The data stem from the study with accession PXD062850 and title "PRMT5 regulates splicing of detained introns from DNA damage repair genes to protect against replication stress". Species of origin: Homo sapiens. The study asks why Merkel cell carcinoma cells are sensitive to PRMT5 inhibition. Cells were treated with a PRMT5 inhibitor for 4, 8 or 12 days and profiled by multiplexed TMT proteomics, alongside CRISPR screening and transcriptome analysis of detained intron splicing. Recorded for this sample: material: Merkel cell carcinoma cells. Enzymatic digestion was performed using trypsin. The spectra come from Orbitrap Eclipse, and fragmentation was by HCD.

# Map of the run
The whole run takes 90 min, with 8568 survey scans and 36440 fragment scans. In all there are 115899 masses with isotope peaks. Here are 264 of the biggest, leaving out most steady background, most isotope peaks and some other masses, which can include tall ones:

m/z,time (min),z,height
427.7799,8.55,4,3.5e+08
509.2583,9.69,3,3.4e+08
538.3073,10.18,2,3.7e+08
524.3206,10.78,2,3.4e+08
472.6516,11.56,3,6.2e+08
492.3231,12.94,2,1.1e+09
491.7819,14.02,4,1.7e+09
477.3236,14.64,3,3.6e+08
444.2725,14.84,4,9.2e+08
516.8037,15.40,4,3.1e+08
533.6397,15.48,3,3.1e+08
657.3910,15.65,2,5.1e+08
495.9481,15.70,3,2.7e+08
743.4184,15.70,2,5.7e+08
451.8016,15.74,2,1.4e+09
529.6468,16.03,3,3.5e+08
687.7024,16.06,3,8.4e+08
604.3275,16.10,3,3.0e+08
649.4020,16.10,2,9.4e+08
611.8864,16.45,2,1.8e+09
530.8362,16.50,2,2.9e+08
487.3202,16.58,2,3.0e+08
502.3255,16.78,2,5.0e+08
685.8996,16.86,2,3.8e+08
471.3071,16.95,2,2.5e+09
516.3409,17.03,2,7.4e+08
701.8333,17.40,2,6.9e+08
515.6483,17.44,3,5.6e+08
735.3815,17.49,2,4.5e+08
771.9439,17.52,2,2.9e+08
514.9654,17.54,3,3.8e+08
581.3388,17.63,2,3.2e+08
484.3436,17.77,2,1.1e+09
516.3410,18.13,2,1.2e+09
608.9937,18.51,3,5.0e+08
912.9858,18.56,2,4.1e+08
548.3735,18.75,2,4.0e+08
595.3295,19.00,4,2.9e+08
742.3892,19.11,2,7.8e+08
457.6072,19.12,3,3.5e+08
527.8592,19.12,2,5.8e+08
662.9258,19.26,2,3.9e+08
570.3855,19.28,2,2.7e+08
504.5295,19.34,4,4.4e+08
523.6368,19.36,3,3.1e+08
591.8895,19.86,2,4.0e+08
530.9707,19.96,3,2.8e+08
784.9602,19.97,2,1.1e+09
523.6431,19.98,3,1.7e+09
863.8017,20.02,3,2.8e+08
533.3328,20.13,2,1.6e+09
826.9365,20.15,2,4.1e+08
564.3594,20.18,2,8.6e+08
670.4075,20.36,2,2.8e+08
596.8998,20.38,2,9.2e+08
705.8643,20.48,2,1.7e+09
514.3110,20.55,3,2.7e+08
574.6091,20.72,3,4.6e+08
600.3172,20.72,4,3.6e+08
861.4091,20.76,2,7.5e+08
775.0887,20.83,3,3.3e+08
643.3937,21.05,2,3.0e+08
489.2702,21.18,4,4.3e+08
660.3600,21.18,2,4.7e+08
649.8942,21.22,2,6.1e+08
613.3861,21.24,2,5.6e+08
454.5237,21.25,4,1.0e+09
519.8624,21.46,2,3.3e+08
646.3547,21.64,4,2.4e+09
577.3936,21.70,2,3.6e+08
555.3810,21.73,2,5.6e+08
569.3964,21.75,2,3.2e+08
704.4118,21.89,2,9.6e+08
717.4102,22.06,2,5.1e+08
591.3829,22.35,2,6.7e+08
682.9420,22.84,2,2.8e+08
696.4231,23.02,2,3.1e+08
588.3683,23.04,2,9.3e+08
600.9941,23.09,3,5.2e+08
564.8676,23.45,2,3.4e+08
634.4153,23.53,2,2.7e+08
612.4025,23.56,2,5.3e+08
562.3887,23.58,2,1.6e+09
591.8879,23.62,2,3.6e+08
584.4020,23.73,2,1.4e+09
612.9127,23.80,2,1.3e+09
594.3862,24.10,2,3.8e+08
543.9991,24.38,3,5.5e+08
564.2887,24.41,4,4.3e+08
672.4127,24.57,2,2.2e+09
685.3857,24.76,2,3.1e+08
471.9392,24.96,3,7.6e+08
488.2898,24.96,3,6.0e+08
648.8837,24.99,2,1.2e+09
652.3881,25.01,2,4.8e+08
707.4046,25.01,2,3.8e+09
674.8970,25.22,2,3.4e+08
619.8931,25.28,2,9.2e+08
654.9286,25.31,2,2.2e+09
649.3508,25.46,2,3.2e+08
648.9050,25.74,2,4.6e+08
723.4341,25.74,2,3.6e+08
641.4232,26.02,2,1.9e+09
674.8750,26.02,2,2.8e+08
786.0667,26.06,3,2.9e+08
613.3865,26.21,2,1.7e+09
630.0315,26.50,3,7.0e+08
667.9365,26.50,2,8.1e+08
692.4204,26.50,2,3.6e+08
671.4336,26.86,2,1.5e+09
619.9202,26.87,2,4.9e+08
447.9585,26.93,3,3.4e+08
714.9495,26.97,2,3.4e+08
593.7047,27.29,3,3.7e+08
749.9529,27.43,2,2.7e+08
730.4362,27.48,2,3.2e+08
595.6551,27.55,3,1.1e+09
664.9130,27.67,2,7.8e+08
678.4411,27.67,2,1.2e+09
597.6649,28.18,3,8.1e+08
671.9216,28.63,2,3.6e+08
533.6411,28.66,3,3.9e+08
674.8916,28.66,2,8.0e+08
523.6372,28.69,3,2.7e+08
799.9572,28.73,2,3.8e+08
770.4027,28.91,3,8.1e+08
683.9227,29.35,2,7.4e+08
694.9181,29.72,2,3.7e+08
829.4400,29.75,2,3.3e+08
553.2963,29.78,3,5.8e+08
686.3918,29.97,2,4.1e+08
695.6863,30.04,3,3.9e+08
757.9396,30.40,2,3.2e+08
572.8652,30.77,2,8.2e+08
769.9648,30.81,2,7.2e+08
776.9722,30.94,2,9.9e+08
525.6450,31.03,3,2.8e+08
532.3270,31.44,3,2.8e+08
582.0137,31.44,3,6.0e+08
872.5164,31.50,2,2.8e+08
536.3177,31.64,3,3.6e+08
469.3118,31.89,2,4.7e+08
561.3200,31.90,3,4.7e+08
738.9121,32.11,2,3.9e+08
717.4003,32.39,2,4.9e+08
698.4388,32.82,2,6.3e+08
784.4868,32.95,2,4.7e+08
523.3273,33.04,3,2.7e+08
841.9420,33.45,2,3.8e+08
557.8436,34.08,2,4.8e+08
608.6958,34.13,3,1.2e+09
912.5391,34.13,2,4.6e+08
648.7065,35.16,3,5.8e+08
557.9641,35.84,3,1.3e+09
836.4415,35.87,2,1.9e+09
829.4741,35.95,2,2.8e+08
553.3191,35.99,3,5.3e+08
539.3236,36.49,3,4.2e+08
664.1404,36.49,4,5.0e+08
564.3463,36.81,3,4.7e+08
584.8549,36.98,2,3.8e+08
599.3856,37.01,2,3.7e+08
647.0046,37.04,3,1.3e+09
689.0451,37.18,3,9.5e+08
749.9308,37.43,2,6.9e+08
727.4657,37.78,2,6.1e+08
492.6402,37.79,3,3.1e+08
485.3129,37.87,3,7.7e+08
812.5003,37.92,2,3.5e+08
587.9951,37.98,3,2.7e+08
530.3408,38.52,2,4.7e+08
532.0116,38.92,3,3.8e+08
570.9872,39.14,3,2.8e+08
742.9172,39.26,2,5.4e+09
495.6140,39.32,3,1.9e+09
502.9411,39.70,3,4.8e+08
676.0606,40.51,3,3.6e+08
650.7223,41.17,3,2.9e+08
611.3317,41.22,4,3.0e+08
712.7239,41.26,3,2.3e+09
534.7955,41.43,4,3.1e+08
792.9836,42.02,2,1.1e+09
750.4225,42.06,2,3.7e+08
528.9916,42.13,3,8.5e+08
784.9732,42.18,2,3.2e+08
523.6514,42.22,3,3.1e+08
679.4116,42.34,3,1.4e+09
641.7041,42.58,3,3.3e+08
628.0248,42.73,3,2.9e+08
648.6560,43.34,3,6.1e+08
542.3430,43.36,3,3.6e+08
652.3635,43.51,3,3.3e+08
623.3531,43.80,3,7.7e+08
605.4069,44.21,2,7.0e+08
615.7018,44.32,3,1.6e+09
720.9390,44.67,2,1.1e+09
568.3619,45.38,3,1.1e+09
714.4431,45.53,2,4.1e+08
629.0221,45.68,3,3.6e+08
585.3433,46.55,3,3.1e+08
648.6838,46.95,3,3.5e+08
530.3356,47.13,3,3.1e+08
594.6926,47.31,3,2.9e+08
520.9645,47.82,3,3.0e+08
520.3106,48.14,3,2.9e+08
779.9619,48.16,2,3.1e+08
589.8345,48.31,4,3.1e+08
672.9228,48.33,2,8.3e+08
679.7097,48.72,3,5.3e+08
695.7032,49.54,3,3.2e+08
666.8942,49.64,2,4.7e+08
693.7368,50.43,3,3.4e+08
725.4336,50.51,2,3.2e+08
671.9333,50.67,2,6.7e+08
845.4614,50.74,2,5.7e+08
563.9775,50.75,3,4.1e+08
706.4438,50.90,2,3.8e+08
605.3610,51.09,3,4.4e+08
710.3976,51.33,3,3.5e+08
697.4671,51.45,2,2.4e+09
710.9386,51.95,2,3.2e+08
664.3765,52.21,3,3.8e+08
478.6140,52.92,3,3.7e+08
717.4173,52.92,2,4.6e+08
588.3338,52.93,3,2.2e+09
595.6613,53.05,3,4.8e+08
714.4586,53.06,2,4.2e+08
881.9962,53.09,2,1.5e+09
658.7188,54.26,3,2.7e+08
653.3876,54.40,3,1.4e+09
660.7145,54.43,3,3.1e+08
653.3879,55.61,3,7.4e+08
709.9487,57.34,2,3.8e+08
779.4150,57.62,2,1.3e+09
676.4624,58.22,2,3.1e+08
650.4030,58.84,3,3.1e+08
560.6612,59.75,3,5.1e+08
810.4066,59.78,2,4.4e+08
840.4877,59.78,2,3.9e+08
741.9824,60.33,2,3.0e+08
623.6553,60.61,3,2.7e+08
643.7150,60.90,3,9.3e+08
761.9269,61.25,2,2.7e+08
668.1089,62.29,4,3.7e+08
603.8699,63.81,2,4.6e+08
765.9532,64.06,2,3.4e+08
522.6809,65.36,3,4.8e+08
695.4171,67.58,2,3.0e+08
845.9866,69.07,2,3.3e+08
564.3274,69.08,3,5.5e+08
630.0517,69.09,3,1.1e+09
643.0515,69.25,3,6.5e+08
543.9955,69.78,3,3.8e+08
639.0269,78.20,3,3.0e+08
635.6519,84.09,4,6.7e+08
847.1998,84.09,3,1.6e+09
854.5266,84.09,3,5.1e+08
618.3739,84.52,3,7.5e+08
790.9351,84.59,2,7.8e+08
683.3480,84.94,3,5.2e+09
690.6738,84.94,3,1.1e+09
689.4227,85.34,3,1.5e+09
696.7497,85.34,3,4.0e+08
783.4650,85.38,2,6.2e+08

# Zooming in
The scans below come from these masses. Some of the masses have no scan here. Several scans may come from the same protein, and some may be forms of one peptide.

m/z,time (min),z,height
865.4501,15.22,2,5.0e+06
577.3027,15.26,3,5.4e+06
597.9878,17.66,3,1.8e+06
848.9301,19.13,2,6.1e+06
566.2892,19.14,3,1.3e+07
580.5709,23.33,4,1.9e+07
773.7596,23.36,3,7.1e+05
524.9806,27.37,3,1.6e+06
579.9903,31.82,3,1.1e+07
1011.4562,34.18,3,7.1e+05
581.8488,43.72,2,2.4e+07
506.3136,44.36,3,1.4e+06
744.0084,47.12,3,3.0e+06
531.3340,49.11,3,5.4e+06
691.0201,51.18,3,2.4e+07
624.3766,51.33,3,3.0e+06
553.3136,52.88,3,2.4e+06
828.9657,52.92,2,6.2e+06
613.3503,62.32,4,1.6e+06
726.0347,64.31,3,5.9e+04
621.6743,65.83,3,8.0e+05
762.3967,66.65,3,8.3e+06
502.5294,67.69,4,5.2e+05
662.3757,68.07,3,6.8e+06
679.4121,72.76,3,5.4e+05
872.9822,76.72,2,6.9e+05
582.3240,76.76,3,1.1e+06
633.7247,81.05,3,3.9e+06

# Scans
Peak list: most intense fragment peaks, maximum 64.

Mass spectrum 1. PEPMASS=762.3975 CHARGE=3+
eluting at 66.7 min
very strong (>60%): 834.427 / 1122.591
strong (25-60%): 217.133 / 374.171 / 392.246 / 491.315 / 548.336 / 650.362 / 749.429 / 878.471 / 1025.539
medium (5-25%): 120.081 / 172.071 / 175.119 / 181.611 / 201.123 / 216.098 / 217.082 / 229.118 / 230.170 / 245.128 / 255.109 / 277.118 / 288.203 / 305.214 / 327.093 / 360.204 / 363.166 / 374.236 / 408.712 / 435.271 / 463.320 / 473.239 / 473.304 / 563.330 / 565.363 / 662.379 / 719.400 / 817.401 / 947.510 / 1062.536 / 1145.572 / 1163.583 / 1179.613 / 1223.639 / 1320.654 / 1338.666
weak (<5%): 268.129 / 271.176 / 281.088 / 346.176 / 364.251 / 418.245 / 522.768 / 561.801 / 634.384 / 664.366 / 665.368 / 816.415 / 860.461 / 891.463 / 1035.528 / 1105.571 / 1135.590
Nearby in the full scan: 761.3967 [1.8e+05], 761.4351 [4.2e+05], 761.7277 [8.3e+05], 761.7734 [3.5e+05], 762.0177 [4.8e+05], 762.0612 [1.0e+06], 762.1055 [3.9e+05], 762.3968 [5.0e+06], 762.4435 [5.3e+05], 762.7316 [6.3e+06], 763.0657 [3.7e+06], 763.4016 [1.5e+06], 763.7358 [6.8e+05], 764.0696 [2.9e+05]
Candidates:
- (+304.21)-SVGNGDIDTPFEVSQFLR	99%
Marked peaks: 175.12 [y1+], 288.20 [y2+], 435.27 [y3+], 563.33 [y4+], 650.36 [y5+], 749.43 [y6+], 878.47 [y7+], 1025.54 [y8+], 1122.59 [y9+], 561.80 [y9++], 1223.64 [y10+], 1338.67 [y11+], 392.25 [b1+], 491.32 [b2+], 548.34 [b3+], 662.38 [b4+], 719.40 [b5+], 834.43 [b6+], 947.51 [b7+], 1062.54 [b8+], 1163.58 [b9+], 271.18 [y2-NH3+], 418.25 [y3-NH3+], 860.46 [y7-H2O+], 1105.57 [y9-NH3+], 1320.65 [y11-H2O+], 473.30 [b2-H2O+], 816.42 [b6-H2O+], 817.40 [b6-NH3+], 1145.57 [b9-H2O+], 364.25 [a1+], 463.32 [a2+], 634.38 [a4+], 1135.59 [a9+], 172.07 [int(GN)], 201.12 [int(DI-CO)], 216.10 [int(SQ)], 217.08 [int(DT)], 217.13 [int(PF-CO)], 229.12 [int(DI)], 245.13 [int(PF)], 277.12 [int(FE)], 346.18 [int(TPF)], 363.17 [int(SQF)], 374.17 [int(PFE)], 473.24 [int(PFEV)], 120.08 [Imm-F], 305.21 [intact tag]

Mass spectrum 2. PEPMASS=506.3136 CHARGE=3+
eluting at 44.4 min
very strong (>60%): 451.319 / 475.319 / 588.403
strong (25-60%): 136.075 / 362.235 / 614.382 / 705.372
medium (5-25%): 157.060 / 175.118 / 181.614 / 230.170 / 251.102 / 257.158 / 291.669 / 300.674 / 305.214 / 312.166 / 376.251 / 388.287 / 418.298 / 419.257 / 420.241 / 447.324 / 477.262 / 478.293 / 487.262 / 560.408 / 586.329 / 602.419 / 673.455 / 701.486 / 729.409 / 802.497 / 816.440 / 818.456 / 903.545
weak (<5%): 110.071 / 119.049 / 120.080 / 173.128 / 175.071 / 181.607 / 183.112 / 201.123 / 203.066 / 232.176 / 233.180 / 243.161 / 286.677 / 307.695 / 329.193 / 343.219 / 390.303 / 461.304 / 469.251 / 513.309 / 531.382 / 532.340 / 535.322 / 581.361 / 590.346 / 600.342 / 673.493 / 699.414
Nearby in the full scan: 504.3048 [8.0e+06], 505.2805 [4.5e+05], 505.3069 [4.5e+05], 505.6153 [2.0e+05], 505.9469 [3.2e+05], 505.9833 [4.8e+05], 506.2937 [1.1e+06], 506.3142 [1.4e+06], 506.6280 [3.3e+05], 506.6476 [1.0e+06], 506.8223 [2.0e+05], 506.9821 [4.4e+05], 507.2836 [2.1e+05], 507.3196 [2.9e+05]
Candidates:
- (+304.21)-GLLLSDYK(+304.21)	99%
Marked peaks: 451.32 [y1+], 614.38 [y2+], 307.70 [y2++], 729.41 [y3+], 816.44 [y4+], 362.24 [b1+], 475.32 [b2+], 588.40 [b3+], 701.49 [b4+], 903.55 [b6+], 447.32 [a2+], 560.41 [a3+], 673.49 [a4+], 173.13 [int(LS-CO)], 175.07 [int(SD-CO)], 183.11 [int(LS-H2O)], 201.12 [int(LS)], 203.07 [int(SD)], 136.08 [Imm-Y], 305.21 [intact tag]

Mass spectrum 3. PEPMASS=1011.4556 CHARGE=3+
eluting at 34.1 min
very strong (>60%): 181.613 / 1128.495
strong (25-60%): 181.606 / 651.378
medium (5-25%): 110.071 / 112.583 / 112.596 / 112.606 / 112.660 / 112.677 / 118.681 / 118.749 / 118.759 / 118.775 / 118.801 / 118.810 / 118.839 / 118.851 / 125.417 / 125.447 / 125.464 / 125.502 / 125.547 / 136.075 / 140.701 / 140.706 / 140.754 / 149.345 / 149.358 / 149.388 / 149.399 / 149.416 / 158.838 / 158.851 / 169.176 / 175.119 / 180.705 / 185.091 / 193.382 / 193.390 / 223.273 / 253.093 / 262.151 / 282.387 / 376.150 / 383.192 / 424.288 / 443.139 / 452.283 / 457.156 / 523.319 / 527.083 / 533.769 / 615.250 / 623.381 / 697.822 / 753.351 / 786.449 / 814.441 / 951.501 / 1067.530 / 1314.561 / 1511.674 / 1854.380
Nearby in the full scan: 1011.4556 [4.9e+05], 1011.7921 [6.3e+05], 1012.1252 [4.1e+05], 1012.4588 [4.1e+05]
Candidates:
- (+304.21)-FAQYHDPDDEPVADPYDQSFESR	99%
Marked peaks: 175.12 [y1+], 262.15 [y2+], 753.35 [y6+], 1128.50 [y9+], 1314.56 [y11+], 452.28 [b1+], 523.32 [b2+], 651.38 [b3+], 814.44 [b4+], 951.50 [b5+], 533.77 [b6++], 424.29 [a1+], 623.38 [a3+], 786.45 [a4+], 376.15 [int(DPY)], 383.19 [int(PVAD)], 443.14 [int(DPDD)], 457.16 [int(PDDE)], 110.07 [Imm-H], 136.08 [Imm-Y]

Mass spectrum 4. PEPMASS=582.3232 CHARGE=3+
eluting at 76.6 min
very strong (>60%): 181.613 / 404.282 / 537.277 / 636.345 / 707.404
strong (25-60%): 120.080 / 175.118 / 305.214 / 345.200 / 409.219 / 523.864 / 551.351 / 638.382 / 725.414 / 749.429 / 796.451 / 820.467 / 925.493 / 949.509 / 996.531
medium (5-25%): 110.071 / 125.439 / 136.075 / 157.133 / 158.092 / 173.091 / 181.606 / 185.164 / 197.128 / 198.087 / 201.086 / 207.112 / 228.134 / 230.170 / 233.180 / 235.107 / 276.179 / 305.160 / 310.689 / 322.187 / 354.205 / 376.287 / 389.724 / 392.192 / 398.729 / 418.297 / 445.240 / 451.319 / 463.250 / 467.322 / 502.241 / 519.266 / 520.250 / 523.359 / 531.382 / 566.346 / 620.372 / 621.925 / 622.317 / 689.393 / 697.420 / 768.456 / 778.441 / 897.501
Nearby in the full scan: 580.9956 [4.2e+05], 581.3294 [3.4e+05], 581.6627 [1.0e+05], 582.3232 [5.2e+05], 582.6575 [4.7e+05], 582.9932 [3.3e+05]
Candidates:
- (+304.21)-VFSSAEALVQSFR	99%
Marked peaks: 175.12 [y1+], 322.19 [y2+], 409.22 [y3+], 537.28 [y4+], 636.35 [y5+], 749.43 [y6+], 820.47 [y7+], 949.51 [y8+], 404.28 [b1+], 551.35 [b2+], 638.38 [b3+], 725.41 [b4+], 796.45 [b5+], 925.49 [b6+], 996.53 [b7+], 158.09 [y1-NH3+], 305.16 [y2-NH3+], 392.19 [y3-NH3+], 519.27 [y4-H2O+], 520.25 [y4-NH3+], 620.37 [b3-H2O+], 707.40 [b4-H2O+], 778.44 [b5-H2O+], 376.29 [a1+], 523.36 [a2+], 697.42 [a4+], 768.46 [a5+], 897.50 [a6+], 173.09 [int(AE-CO)], 201.09 [int(AE)], 207.11 [int(FS-CO)], 228.13 [int(VQ)], 235.11 [int(FS)], 120.08 [Imm-F], 305.21 [intact tag]

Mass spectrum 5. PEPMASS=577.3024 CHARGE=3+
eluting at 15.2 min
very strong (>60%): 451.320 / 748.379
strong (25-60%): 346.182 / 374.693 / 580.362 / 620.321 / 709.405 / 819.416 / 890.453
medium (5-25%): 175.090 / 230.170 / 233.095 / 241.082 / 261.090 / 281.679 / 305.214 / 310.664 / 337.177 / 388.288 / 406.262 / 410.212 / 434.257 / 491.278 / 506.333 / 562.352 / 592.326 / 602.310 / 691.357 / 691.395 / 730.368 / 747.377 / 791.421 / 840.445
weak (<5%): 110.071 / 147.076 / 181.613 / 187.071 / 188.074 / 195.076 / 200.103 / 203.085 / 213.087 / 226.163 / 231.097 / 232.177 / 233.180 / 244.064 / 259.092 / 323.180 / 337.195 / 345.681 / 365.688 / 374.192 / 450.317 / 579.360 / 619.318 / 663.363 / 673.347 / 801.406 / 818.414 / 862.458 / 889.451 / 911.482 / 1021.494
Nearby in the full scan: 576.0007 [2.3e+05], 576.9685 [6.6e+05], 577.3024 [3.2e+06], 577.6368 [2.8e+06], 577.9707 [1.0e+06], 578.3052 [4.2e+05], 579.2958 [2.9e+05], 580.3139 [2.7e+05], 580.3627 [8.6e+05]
Candidates:
- (+304.21)-EGEAGAAMEEK(+304.21)	99%
Marked peaks: 451.32 [y1+], 226.16 [y1++], 580.36 [y2+], 709.41 [y3+], 840.45 [y4+], 911.48 [y5+], 434.26 [b1+], 491.28 [b2+], 620.32 [b3+], 691.36 [b4+], 748.38 [b5+], 819.42 [b6+], 890.45 [b7+], 1021.49 [b8+], 562.35 [y2-H2O+], 281.68 [y2-H2O++], 691.40 [y3-H2O+], 602.31 [b3-H2O+], 673.35 [b4-H2O+], 730.37 [b5-H2O+], 801.41 [b6-H2O+], 406.26 [a1+], 592.33 [a3+], 663.36 [a4+], 791.42 [a6+], 862.46 [a7+], 175.09 [int(AM-CO)], 187.07 [int(GE)], 200.10 [int(AGA)], 203.09 [int(AM)], 231.10 [int(EE-CO)], 233.10 [int(ME-CO)], 241.08 [int(EE-H2O)], 259.09 [int(EE)], 261.09 [int(ME)], 305.21 [intact tag]

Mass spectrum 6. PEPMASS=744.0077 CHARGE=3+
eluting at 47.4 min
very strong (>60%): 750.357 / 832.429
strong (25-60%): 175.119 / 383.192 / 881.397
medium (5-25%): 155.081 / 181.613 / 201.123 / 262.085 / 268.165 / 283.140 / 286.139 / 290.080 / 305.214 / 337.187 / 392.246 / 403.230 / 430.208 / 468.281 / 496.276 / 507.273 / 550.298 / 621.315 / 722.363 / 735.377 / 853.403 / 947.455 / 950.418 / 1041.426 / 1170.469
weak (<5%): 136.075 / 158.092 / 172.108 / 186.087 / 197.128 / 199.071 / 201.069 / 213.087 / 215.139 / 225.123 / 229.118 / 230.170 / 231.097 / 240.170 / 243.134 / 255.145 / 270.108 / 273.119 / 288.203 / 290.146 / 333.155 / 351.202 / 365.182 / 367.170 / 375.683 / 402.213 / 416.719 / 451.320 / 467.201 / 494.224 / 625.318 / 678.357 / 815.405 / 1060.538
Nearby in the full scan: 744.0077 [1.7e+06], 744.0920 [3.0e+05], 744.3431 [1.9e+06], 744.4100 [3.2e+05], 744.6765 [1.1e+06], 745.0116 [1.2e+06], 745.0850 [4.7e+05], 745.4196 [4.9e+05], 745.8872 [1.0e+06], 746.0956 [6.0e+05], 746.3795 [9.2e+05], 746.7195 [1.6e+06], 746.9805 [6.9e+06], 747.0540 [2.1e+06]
Candidates:
- (+304.21)-SDNEMC(+57.02)ELDPGQFIDR	99%
Marked peaks: 175.12 [y1+], 290.15 [y2+], 403.23 [y3+], 550.30 [y4+], 678.36 [y5+], 735.38 [y6+], 832.43 [y7+], 416.72 [y7++], 947.46 [y8+], 1060.54 [y9+], 392.25 [b1+], 507.27 [b2+], 621.32 [b3+], 750.36 [b4+], 881.40 [b5+], 1041.43 [b6+], 1170.47 [b7+], 158.09 [y1-NH3+], 273.12 [y2-NH3+], 815.41 [y7-NH3+], 722.36 [a4+], 853.40 [a5+], 155.08 [int(PG)], 186.09 [int(GQ)], 201.12 [int(LD-CO)], 213.09 [int(DP)], 215.14 [int(EL-CO)], 225.12 [int(EL-H2O)], 229.12 [int(LD)], 243.13 [int(EL)], 262.09 [int(C(+57.02)E-CO)], 270.11 [int(DPG)], 283.14 [int(PGQ)], 290.08 [int(C(+57.02)E)], 333.16 [int(GQF)], 383.19 [int(LDPG)], 430.21 [int(PGQF)], 305.21 [intact tag]

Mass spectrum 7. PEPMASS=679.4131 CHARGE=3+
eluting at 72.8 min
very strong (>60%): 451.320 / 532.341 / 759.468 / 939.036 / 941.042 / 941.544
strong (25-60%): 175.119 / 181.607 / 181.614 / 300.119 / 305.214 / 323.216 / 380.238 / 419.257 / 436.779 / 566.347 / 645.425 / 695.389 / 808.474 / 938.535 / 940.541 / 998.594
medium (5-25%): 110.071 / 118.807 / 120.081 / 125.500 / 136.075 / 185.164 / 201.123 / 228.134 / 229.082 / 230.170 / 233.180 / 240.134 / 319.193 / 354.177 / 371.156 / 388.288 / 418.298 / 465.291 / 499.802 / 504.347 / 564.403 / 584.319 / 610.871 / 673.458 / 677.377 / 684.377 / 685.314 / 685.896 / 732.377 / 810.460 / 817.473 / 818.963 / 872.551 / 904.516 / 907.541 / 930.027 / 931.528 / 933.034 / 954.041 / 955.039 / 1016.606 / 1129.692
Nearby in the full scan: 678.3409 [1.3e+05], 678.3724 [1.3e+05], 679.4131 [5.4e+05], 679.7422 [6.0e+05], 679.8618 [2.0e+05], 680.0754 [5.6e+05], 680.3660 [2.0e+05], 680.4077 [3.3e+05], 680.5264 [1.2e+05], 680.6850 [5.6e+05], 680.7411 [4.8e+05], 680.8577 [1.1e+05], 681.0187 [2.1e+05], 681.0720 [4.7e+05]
Candidates:
- (+304.21)-NIINLGSLVIEDK(+304.21)	99%
Marked peaks: 451.32 [y1+], 566.35 [y2+], 695.39 [y3+], 808.47 [y4+], 907.54 [y5+], 419.26 [b1+], 532.34 [b2+], 645.43 [b3+], 759.47 [b4+], 872.55 [b5+], 1016.61 [b7+], 1129.69 [b8+], 677.38 [y3-H2O+], 998.59 [b7-H2O+], 504.35 [a2+], 305.21 [intact tag]

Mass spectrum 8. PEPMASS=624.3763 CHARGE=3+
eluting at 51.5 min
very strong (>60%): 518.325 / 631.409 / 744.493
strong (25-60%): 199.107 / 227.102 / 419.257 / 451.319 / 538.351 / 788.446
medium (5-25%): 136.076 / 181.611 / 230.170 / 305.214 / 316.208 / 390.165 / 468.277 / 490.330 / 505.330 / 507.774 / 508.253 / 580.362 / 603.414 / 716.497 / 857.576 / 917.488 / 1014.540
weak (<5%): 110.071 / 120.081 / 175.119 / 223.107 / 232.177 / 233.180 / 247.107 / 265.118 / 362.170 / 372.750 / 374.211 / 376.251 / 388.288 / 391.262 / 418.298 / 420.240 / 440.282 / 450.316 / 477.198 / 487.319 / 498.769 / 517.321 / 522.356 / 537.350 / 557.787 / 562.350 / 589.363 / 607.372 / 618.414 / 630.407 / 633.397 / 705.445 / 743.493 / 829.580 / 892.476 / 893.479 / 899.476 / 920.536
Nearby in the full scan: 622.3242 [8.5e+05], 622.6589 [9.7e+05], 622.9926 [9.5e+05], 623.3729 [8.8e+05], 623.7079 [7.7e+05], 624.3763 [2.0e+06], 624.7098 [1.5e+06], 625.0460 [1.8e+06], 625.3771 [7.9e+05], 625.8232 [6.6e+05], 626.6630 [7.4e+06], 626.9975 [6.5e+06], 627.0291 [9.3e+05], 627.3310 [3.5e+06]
Candidates:
- (+304.21)-NVLLLPEYSSK(+304.21)	99%
Marked peaks: 451.32 [y1+], 538.35 [y2+], 788.45 [y4+], 917.49 [y5+], 1014.54 [y6+], 507.77 [y6++], 419.26 [b1+], 518.33 [b2+], 631.41 [b3+], 744.49 [b4+], 857.58 [b5+], 607.37 [y3-H2O+], 899.48 [y5-H2O+], 498.77 [y6-H2O++], 391.26 [a1+], 490.33 [a2+], 603.41 [a3+], 716.50 [a4+], 829.58 [a5+], 199.11 [int(PE-CO)], 227.10 [int(PE)], 390.17 [int(PEY)], 477.20 [int(PEYS)], 136.08 [Imm-Y], 305.21 [intact tag]

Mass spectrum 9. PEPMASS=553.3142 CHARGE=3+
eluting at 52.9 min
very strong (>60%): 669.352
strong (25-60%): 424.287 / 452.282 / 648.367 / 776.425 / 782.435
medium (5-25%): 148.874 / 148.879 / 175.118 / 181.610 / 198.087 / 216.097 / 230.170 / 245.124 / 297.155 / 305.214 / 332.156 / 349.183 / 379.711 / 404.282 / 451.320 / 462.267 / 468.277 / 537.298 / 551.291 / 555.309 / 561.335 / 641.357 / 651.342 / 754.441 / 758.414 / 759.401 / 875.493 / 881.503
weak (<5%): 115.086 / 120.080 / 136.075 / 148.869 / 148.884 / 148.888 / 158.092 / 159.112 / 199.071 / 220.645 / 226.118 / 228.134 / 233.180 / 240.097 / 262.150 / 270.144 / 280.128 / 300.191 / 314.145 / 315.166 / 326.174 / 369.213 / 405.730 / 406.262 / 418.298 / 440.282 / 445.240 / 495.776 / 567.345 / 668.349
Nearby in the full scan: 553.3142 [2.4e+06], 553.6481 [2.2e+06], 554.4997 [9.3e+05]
Candidates:
- (+304.21)-YSNLVQSVLSSR at M+1	99%
Marked peaks: 175.12 [y1+], 262.15 [y2+], 349.18 [y3+], 462.27 [y4+], 561.34 [y5+], 648.37 [y6+], 776.43 [y7+], 875.49 [y8+], 468.28 [b1+], 555.31 [b2+], 669.35 [b3+], 782.44 [b4+], 881.50 [b5+], 158.09 [y1-NH3+], 245.12 [y2-NH3+], 332.16 [y3-NH3+], 445.24 [y4-NH3+], 758.41 [y7-H2O+], 759.40 [y7-NH3+], 379.71 [y7-H2O++], 537.30 [b2-H2O+], 651.34 [b3-H2O+], 440.28 [a1+], 641.36 [a3+], 754.44 [a4+], 198.09 [int(QS-H2O)], 216.10 [int(QS)], 228.13 [int(NL)], 297.16 [int(SNL-H2O)], 300.19 [int(SVL)], 315.17 [int(SNL)], 136.08 [Imm-Y], 305.21 [intact tag]

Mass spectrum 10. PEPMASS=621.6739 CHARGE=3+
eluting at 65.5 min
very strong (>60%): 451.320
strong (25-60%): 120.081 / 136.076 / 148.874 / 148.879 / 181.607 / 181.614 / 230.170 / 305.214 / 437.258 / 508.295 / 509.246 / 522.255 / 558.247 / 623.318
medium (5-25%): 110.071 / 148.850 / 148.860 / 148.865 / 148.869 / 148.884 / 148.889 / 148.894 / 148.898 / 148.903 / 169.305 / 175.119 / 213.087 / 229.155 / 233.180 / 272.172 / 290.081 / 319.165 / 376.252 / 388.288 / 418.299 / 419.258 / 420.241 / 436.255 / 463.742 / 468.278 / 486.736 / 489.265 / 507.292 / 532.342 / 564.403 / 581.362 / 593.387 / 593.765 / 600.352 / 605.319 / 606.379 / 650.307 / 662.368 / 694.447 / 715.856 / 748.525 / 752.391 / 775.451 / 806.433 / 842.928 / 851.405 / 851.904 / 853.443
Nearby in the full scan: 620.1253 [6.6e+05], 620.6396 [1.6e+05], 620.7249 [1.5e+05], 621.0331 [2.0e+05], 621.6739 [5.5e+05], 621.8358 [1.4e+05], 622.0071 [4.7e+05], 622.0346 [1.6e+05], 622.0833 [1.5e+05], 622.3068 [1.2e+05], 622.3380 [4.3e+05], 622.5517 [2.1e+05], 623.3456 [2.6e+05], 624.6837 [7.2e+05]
Candidates: no confident match

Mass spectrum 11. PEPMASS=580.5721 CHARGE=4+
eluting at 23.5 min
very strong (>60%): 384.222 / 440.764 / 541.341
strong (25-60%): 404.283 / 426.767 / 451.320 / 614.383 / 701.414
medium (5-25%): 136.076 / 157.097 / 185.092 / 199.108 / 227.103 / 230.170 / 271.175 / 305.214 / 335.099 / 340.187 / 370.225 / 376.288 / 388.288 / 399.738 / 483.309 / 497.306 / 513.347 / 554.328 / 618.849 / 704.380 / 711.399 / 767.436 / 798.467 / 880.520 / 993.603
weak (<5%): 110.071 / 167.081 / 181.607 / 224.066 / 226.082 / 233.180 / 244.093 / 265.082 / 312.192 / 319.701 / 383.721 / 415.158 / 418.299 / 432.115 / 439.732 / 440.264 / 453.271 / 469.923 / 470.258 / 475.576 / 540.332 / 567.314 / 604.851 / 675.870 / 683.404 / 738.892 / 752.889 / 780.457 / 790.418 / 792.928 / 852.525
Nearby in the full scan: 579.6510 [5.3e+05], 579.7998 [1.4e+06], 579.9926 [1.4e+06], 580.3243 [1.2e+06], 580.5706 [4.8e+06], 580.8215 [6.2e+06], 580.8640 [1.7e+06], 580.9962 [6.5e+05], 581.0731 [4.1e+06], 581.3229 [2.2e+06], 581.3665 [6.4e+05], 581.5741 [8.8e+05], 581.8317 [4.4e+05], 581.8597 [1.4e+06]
Candidates:
- (+304.21)-VHPEIINENGNPSYK(+304.21)	99%
Marked peaks: 451.32 [y1+], 614.38 [y2+], 701.41 [y3+], 798.47 [y4+], 399.74 [y4++], 404.28 [b1+], 541.34 [b2+], 271.18 [b2++], 319.70 [b3++], 767.44 [b4+], 384.22 [b4++], 880.52 [b5+], 440.76 [b5++], 993.60 [b6+], 497.31 [b6++], 554.33 [b7++], 618.85 [b8++], 675.87 [b9++], 704.38 [b10++], 683.40 [y3-H2O+], 780.46 [y4-H2O+], 752.89 [b11-NH3++], 376.29 [a1+], 513.35 [a2+], 852.53 [a5+], 157.10 [int(PS-CO)], 167.08 [int(PS-H2O)], 185.09 [int(PS)], 199.11 [int(PE-CO)], 226.08 [int(NE-H2O)], 227.10 [int(PE)], 244.09 [int(NE)], 340.19 [int(PEI)], 415.16 [int(NENG)], 453.27 [int(PEII)], 470.26 [int(EIIN)], 567.31 [int(PEIIN)], 110.07 [Imm-H], 136.08 [Imm-Y], 305.21 [intact tag]

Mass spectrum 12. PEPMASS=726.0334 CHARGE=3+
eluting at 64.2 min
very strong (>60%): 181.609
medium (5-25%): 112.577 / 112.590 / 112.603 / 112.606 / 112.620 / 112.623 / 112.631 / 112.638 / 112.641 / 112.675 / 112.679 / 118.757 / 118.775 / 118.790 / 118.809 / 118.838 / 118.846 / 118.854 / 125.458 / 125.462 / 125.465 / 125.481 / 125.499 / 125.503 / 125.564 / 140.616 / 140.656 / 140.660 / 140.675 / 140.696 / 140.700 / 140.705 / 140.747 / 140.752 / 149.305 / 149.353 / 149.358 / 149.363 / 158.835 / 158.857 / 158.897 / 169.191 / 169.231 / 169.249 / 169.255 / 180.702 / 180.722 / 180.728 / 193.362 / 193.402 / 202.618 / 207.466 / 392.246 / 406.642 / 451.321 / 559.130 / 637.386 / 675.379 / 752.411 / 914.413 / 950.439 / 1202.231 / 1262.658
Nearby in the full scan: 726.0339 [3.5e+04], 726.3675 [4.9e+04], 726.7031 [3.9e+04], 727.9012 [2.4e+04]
Candidates:
- (+304.21)-SPWC(+57.02)DVFDIDDAK(+304.21)	90%
Marked peaks: 451.32 [y1+], 637.39 [y3+], 752.41 [y4+], 392.25 [b1+], 675.38 [b3+], 950.44 [b5+]

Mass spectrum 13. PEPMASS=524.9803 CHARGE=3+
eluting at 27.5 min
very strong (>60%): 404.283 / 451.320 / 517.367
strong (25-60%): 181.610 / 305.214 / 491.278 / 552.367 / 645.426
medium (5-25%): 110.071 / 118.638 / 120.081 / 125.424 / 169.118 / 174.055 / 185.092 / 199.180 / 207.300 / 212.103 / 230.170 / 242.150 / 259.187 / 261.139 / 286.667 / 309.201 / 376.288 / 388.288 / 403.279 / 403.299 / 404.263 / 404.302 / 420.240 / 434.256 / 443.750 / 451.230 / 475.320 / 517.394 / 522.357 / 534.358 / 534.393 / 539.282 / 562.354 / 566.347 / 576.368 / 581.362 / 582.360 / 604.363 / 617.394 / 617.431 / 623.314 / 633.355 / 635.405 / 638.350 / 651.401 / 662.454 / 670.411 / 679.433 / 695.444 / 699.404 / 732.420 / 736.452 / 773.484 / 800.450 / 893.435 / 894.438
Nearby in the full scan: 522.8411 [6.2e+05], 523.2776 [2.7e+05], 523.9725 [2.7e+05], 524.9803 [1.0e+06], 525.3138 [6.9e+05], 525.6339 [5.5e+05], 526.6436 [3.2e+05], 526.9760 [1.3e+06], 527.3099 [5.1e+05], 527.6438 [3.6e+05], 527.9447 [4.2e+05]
Candidates:
- (+304.21)-VLQQTM(+15.99)TK(+304.21)	99%
Marked peaks: 451.32 [y1+], 552.37 [y2+], 699.40 [y3+], 800.45 [y4+], 404.28 [b1+], 517.37 [b2+], 645.43 [b3+], 773.48 [b4+], 534.36 [y2-H2O+], 635.41 [y3-CH4SO+], 736.45 [y4-CH4SO+], 376.29 [a1+], 617.43 [a3+], 242.15 [int(LQ)], 305.21 [intact tag]

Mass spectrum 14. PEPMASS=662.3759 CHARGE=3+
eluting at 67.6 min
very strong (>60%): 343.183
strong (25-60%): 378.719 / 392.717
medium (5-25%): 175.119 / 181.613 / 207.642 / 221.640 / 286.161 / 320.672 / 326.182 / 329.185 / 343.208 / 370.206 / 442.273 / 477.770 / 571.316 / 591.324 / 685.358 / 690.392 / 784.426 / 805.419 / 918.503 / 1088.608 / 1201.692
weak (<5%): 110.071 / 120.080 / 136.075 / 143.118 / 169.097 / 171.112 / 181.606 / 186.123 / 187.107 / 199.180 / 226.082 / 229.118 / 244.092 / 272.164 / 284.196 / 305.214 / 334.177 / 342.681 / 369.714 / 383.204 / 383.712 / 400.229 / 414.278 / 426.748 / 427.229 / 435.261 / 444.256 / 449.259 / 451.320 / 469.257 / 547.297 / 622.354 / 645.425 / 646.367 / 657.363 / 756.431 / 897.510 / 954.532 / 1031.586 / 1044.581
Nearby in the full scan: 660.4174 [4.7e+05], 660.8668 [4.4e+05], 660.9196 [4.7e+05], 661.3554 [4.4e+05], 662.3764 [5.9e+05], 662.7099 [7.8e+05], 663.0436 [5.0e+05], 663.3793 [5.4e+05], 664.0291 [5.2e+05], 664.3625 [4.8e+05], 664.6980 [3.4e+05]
Candidates:
- (+304.21)-HENVIGLLDVFTPAR	99%
Marked peaks: 175.12 [y1+], 343.21 [y3+], 444.26 [y4+], 591.32 [y5+], 690.39 [y6+], 805.42 [y7+], 918.50 [y8+], 1031.59 [y9+], 1088.61 [y10+], 1201.69 [y11+], 442.27 [b1+], 221.64 [b1++], 571.32 [b2+], 286.16 [b2++], 685.36 [b3+], 343.18 [b3++], 784.43 [b4+], 392.72 [b4++], 897.51 [b5+], 449.26 [b5++], 954.53 [b6+], 477.77 [b6++], 326.18 [y3-NH3+], 427.23 [y4-NH3+], 334.18 [b3-H2O++], 383.71 [b4-H2O++], 469.26 [b6-NH3++], 414.28 [a1+], 657.36 [a3+], 756.43 [a4+], 143.12 [int(IG-CO)], 169.10 [int(PA)], 171.11 [int(IG)], 226.08 [int(EN-H2O)], 229.12 [int(LD)], 244.09 [int(EN)], 284.20 [int(IGL)], 110.07 [Imm-H], 120.08 [Imm-F], 305.21 [intact tag]

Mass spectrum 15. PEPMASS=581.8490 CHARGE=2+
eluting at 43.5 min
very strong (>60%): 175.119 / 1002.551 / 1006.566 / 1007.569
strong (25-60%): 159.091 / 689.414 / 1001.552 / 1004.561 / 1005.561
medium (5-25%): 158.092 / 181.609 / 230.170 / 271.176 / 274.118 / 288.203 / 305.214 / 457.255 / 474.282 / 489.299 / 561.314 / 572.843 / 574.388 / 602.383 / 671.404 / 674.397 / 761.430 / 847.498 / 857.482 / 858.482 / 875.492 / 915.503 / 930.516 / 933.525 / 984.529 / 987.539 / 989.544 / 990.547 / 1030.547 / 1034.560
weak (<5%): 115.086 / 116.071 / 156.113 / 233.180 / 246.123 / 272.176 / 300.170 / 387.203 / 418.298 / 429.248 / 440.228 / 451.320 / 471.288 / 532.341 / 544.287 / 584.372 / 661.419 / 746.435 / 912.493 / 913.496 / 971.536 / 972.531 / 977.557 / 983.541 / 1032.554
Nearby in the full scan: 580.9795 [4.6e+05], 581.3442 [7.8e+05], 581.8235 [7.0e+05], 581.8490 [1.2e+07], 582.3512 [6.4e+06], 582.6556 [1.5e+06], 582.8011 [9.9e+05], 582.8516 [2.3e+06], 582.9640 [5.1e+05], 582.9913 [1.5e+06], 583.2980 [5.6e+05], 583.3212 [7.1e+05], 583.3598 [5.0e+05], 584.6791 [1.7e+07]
Candidates:
- (+304.21)-PSLSWLR	99%
Marked peaks: 175.12 [y1+], 288.20 [y2+], 474.28 [y3+], 561.31 [y4+], 674.40 [y5+], 761.43 [y6+], 489.30 [b2+], 602.38 [b3+], 689.41 [b4+], 875.49 [b5+], 158.09 [y1-NH3+], 271.18 [y2-NH3+], 457.26 [y3-NH3+], 544.29 [y4-NH3+], 471.29 [b2-H2O+], 584.37 [b3-H2O+], 671.40 [b4-H2O+], 857.48 [b5-H2O+], 574.39 [a3+], 661.42 [a4+], 847.50 [a5+], 572.84 [parent-H2O++], 387.20 [int(LSW)], 159.09 [Imm-W], 305.21 [intact tag]

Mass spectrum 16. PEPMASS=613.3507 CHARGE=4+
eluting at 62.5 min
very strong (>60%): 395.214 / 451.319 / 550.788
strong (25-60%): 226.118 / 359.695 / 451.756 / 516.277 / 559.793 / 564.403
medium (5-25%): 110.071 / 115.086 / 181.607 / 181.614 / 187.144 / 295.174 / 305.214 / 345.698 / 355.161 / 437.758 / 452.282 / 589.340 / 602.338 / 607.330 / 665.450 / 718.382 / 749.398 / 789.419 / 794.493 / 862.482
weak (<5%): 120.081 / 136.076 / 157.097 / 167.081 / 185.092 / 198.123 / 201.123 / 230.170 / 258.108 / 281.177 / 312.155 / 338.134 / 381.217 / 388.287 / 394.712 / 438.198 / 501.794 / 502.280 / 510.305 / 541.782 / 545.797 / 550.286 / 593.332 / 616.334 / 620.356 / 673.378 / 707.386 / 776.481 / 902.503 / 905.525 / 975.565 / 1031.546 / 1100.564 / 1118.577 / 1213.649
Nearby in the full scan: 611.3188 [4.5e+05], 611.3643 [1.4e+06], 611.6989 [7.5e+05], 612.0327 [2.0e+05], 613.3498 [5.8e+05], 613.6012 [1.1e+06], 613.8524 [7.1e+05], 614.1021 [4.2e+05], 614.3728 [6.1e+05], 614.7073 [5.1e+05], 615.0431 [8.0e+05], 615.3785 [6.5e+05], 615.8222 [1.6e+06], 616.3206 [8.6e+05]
Candidates:
- (+304.21)-FHEALESILSPQETLK(+304.21)	99%
Marked peaks: 451.32 [y1+], 564.40 [y2+], 665.45 [y3+], 794.49 [y4+], 510.31 [y6++], 452.28 [b1+], 589.34 [b2+], 295.17 [b2++], 718.38 [b3+], 359.70 [b3++], 789.42 [b4+], 395.21 [b4++], 902.50 [b5+], 451.76 [b5++], 1031.55 [b6+], 516.28 [b6++], 1118.58 [b7+], 559.79 [b7++], 616.33 [b8++], 776.48 [y4-H2O+], 905.53 [y5-NH3+], 501.79 [y6-NH3++], 1100.56 [b7-H2O+], 550.79 [b7-H2O++], 1213.65 [b8-H2O+], 607.33 [b8-H2O++], 707.39 [b10-H2O++], 157.10 [int(SP-CO)], 167.08 [int(SP-H2O)], 185.09 [int(SP)], 198.12 [int(PQ-CO)], 201.12 [int(SI)], 226.12 [int(PQ)], 258.11 [int(QE)], 355.16 [int(PQE)], 110.07 [Imm-H], 120.08 [Imm-F], 305.21 [intact tag]

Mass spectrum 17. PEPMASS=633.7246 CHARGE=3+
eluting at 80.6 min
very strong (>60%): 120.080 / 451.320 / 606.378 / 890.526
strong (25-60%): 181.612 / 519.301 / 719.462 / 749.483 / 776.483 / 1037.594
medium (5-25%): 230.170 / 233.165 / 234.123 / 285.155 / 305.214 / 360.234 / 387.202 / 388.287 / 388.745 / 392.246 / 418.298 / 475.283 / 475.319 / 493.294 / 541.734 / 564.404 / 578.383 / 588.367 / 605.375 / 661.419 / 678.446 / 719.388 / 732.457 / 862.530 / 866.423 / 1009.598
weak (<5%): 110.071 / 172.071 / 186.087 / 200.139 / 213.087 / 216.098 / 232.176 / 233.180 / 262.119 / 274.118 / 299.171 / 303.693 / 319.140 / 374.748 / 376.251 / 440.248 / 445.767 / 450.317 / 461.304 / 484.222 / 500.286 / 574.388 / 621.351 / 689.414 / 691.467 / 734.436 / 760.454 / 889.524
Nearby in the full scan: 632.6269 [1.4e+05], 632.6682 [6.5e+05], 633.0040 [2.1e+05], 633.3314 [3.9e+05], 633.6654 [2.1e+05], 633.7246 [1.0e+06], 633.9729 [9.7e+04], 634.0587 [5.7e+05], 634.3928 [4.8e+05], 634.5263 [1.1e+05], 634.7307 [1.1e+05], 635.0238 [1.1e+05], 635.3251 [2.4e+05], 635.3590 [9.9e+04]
Candidates:
- (+304.21)-STIIGNFIANLK(+304.21)	99%
Marked peaks: 451.32 [y1+], 564.40 [y2+], 678.45 [y3+], 749.48 [y4+], 392.25 [b1+], 493.29 [b2+], 606.38 [b3+], 719.46 [b4+], 776.48 [b5+], 890.53 [b6+], 1037.59 [b7+], 661.42 [y3-NH3+], 732.46 [y4-NH3+], 475.28 [b2-H2O+], 588.37 [b3-H2O+], 578.38 [a3+], 691.47 [a4+], 862.53 [a6+], 1009.60 [a7+], 172.07 [int(GN)], 186.09 [int(AN)], 234.12 [int(NF-CO)], 262.12 [int(NF)], 285.16 [int(IGN)], 299.17 [int(IAN)], 319.14 [int(GNF)], 120.08 [Imm-F], 305.21 [intact tag]

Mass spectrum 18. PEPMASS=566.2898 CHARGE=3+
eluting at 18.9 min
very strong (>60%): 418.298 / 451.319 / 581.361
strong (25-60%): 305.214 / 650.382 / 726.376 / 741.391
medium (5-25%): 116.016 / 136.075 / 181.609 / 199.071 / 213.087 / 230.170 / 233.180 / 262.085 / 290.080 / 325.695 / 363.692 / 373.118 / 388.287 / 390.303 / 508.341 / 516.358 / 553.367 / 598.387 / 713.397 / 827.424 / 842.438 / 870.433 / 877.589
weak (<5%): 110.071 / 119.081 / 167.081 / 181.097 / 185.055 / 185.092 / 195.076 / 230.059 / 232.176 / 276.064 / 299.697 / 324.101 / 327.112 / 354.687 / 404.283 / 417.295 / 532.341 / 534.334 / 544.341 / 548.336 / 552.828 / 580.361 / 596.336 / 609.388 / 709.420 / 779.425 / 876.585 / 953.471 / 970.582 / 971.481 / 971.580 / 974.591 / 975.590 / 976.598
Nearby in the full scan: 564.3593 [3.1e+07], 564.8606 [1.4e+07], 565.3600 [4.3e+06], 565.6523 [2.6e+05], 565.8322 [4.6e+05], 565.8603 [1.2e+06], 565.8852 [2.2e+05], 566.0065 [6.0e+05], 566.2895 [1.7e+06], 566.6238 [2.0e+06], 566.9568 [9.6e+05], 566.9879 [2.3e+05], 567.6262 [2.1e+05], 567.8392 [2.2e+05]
Candidates:
- (+304.21)-LYC(+57.02)ETC(+57.02)DK(+304.21)	99%
Marked peaks: 451.32 [y1+], 726.38 [y3+], 363.69 [y3++], 827.42 [y4+], 418.30 [b1+], 581.36 [b2+], 741.39 [b3+], 870.43 [b4+], 971.48 [b5+], 548.34 [y2-H2O+], 354.69 [y3-H2O++], 953.47 [b5-H2O+], 390.30 [a1+], 553.37 [a2+], 713.40 [a3+], 842.44 [a4+], 262.09 [int(TC(+57.02))], 276.06 [int(C(+57.02)D)], 290.08 [int(C(+57.02)E)], 324.10 [int(YC(+57.02))], 136.08 [Imm-Y], 305.21 [intact tag]

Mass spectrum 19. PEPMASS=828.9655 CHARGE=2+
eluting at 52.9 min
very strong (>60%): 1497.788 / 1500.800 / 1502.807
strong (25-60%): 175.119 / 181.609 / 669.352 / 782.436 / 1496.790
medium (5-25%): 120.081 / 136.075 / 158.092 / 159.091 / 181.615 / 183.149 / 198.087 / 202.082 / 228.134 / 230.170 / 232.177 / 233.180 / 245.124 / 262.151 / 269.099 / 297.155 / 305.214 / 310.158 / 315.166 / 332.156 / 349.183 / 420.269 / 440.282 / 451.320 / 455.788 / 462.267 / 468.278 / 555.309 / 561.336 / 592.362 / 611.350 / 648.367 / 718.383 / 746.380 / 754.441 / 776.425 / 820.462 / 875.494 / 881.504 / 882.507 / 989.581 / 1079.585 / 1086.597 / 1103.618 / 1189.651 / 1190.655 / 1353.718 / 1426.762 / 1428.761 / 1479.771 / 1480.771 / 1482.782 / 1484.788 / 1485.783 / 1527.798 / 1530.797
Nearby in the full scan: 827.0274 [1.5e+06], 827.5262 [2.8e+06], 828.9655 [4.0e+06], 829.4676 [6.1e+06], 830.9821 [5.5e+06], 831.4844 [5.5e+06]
Candidates:
- (+304.21)-YSNLVQSVLSSR	99%
Marked peaks: 175.12 [y1+], 262.15 [y2+], 349.18 [y3+], 462.27 [y4+], 561.34 [y5+], 648.37 [y6+], 776.43 [y7+], 875.49 [y8+], 1189.65 [y11+], 468.28 [b1+], 555.31 [b2+], 669.35 [b3+], 782.44 [b4+], 881.50 [b5+], 158.09 [y1-NH3+], 245.12 [y2-NH3+], 332.16 [y3-NH3+], 440.28 [a1+], 754.44 [a4+], 297.16 [int(SNL-H2O)], 315.17 [int(SNL)], 136.08 [Imm-Y], 305.21 [intact tag]

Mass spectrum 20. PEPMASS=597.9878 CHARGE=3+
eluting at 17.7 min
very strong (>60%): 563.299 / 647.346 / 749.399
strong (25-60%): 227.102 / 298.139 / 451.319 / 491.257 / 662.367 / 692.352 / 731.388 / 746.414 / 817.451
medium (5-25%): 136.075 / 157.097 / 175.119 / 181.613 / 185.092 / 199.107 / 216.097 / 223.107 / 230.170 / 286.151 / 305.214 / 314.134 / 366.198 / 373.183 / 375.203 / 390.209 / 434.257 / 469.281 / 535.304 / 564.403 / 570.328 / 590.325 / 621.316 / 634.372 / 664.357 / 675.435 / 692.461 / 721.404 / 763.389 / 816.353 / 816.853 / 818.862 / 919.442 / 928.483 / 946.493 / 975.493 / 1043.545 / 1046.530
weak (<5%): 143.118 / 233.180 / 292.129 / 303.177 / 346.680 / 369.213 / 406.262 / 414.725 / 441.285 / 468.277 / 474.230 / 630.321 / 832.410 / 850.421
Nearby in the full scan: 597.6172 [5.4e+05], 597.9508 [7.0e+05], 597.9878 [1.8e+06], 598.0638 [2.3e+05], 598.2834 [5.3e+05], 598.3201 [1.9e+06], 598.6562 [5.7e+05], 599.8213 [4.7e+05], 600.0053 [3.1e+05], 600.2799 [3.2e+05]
Candidates:
- (+304.21)-EEVSPEAVGVTSQR	99%
Marked peaks: 175.12 [y1+], 303.18 [y2+], 390.21 [y3+], 491.26 [y4+], 590.33 [y5+], 647.35 [y6+], 746.41 [y7+], 817.45 [y8+], 946.49 [y9+], 1043.55 [y10+], 434.26 [b1+], 563.30 [b2+], 662.37 [b3+], 749.40 [b4+], 975.49 [b6+], 1046.53 [b7+], 286.15 [y2-NH3+], 373.18 [y3-NH3+], 474.23 [y4-NH3+], 630.32 [y6-NH3+], 928.48 [y9-H2O+], 731.39 [b4-H2O+], 406.26 [a1+], 535.30 [a2+], 634.37 [a3+], 721.40 [a4+], 157.10 [int(VG)], 185.09 [int(SP)], 199.11 [int(PE-CO)], 216.10 [int(SQ)], 227.10 [int(PE)], 298.14 [int(PEA)], 314.13 [int(SPE)], 305.21 [intact tag]

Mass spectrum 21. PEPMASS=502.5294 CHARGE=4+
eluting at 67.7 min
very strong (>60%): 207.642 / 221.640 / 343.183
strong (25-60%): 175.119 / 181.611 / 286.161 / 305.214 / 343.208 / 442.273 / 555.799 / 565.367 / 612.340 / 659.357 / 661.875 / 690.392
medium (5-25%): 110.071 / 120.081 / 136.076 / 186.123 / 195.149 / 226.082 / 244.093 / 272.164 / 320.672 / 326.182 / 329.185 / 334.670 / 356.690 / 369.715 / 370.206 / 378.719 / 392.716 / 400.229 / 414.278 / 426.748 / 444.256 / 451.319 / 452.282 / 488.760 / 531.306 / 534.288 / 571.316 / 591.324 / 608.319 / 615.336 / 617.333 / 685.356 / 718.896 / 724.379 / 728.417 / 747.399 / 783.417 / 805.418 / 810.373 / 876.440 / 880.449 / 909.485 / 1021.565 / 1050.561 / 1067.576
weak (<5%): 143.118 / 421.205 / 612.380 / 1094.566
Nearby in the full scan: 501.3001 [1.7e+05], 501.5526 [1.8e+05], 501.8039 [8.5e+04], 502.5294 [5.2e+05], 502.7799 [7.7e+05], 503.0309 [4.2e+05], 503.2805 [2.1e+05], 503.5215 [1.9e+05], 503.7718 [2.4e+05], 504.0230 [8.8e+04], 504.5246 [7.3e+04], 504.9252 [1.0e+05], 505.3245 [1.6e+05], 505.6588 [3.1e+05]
Candidates: no peptide assigned

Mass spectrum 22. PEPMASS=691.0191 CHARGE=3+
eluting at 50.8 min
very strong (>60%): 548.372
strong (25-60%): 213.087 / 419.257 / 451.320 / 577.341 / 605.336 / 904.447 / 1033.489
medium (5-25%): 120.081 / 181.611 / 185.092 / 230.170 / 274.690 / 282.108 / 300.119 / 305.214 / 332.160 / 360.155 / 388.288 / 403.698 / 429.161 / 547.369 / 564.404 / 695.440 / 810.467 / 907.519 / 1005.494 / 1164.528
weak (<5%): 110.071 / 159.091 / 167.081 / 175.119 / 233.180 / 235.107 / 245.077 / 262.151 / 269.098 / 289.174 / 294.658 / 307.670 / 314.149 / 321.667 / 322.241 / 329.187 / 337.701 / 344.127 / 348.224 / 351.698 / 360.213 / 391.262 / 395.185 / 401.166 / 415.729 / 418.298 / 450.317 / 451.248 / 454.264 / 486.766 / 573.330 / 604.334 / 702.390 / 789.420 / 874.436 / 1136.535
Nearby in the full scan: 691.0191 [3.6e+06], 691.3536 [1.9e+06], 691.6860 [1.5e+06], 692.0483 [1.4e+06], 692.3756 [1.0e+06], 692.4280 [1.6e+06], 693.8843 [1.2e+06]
Candidates:
- (+304.21)-NWPSDEMPDFPK(+304.21)	99%
Marked peaks: 451.32 [y1+], 548.37 [y2+], 274.69 [y2++], 695.44 [y3+], 348.22 [y3++], 810.47 [y4+], 907.52 [y5+], 454.26 [y5++], 419.26 [b1+], 605.34 [b2+], 702.39 [b3+], 789.42 [b4+], 904.45 [b5+], 1033.49 [b6+], 1164.53 [b7+], 391.26 [a1+], 577.34 [a2+], 1005.49 [a6+], 1136.54 [a7+], 167.08 [int(PS-H2O)], 185.09 [int(PS)], 213.09 [int(PD)], 245.08 [int(DE)], 282.11 [int(PSD-H2O)], 300.12 [int(PSD)], 344.13 [int(MPD)], 360.16 [int(PDF)], 429.16 [int(PSDE)], 120.08 [Imm-F], 159.09 [Imm-W], 305.21 [intact tag]

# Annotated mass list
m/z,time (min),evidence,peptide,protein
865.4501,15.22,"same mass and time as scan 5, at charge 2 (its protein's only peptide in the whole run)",(+304.21)-EGEAGAAMEEK(+304.21),TSPYL4 (rests on one peptide)
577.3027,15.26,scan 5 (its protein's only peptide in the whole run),(+304.21)-EGEAGAAMEEK(+304.21),TSPYL4 (rests on one peptide)
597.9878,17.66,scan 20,(+304.21)-EEVSPEAVGVTSQR,TRIM24
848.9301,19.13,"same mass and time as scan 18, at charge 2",(+304.21)-LYC(+57.02)ETC(+57.02)DK(+304.21),TRIM24
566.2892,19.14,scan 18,(+304.21)-LYC(+57.02)ETC(+57.02)DK(+304.21),TRIM24
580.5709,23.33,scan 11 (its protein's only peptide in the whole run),(+304.21)-VHPEIINENGNPSYK(+304.21),TXNDC12 (rests on one peptide)
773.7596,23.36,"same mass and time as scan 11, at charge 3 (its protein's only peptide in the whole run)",(+304.21)-VHPEIINENGNPSYK(+304.21),TXNDC12 (rests on one peptide)
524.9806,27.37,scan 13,(+304.21)-VLQQTM(+15.99)TK(+304.21),MGME1
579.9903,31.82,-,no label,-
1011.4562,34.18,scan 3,(+304.21)-FAQYHDPDDEPVADPYDQSFESR,MAPK14
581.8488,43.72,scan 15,(+304.21)-PSLSWLR,ARHGAP1
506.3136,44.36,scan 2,(+304.21)-GLLLSDYK(+304.21),RARS2
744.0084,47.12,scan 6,(+304.21)-SDNEMC(+57.02)ELDPGQFIDR,PROX1
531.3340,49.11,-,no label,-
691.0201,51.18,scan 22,(+304.21)-NWPSDEMPDFPK(+304.21),ARHGAP1
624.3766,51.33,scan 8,(+304.21)-NVLLLPEYSSK(+304.21),UBE3A
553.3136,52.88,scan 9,(+304.21)-YSNLVQSVLSSR at M+1,MGME1
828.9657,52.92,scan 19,(+304.21)-YSNLVQSVLSSR,MGME1
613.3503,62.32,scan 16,(+304.21)-FHEALESILSPQETLK(+304.21),MGME1
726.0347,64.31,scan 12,(+304.21)-SPWC(+57.02)DVFDIDDAK(+304.21),MINPP1
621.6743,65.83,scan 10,no label,-
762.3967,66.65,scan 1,(+304.21)-SVGNGDIDTPFEVSQFLR,TSNAX
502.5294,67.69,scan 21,no label,-
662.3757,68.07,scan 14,(+304.21)-HENVIGLLDVFTPAR,MAPK14
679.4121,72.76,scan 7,(+304.21)-NIINLGSLVIEDK(+304.21),TRIM24
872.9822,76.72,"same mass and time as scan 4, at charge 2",(+304.21)-VFSSAEALVQSFR,UBE3A
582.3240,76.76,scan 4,(+304.21)-VFSSAEALVQSFR,UBE3A
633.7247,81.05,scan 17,(+304.21)-STIIGNFIANLK(+304.21),RARS2

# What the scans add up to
- Scans 2 and 17: 2 peptides of Probable arginine--tRNA ligase, mitochondrial (RARS2, Q5T160). These scans cover residues 147-158 and 439-446 of its 578 residues.
- Scans 3 and 14: 2 peptides of Mitogen-activated protein kinase 14 (MAPK14, Q16539). These scans cover residues 80-94 and 308-330 of its 360 residues.
- Scans 4 and 8: 2 peptides of Ubiquitin-protein ligase E3A (UBE3A, Q05086). These scans cover residues 156-168 and 845-855 of its 875 residues.
- Scans 7, 18 and 20: 3 peptides of Transcription intermediary factor 1-alpha (TRIM24, O15164). These scans cover residues 206-219, 233-240 and 416-428 of its 1050 residues.
- Scans 9, 13, 16 and 19: 3 peptides of Mitochondrial genome maintenance exonuclease 1 (MGME1, Q9BQP7). These scans cover residues 52-63, 136-143 and 179-194 of its 344 residues.
- Scans 15 and 22: 2 peptides of Rho GTPase-activating protein 1 (ARHGAP1, Q07960). These scans cover residues 32-43 and 135-141 of its 439 residues.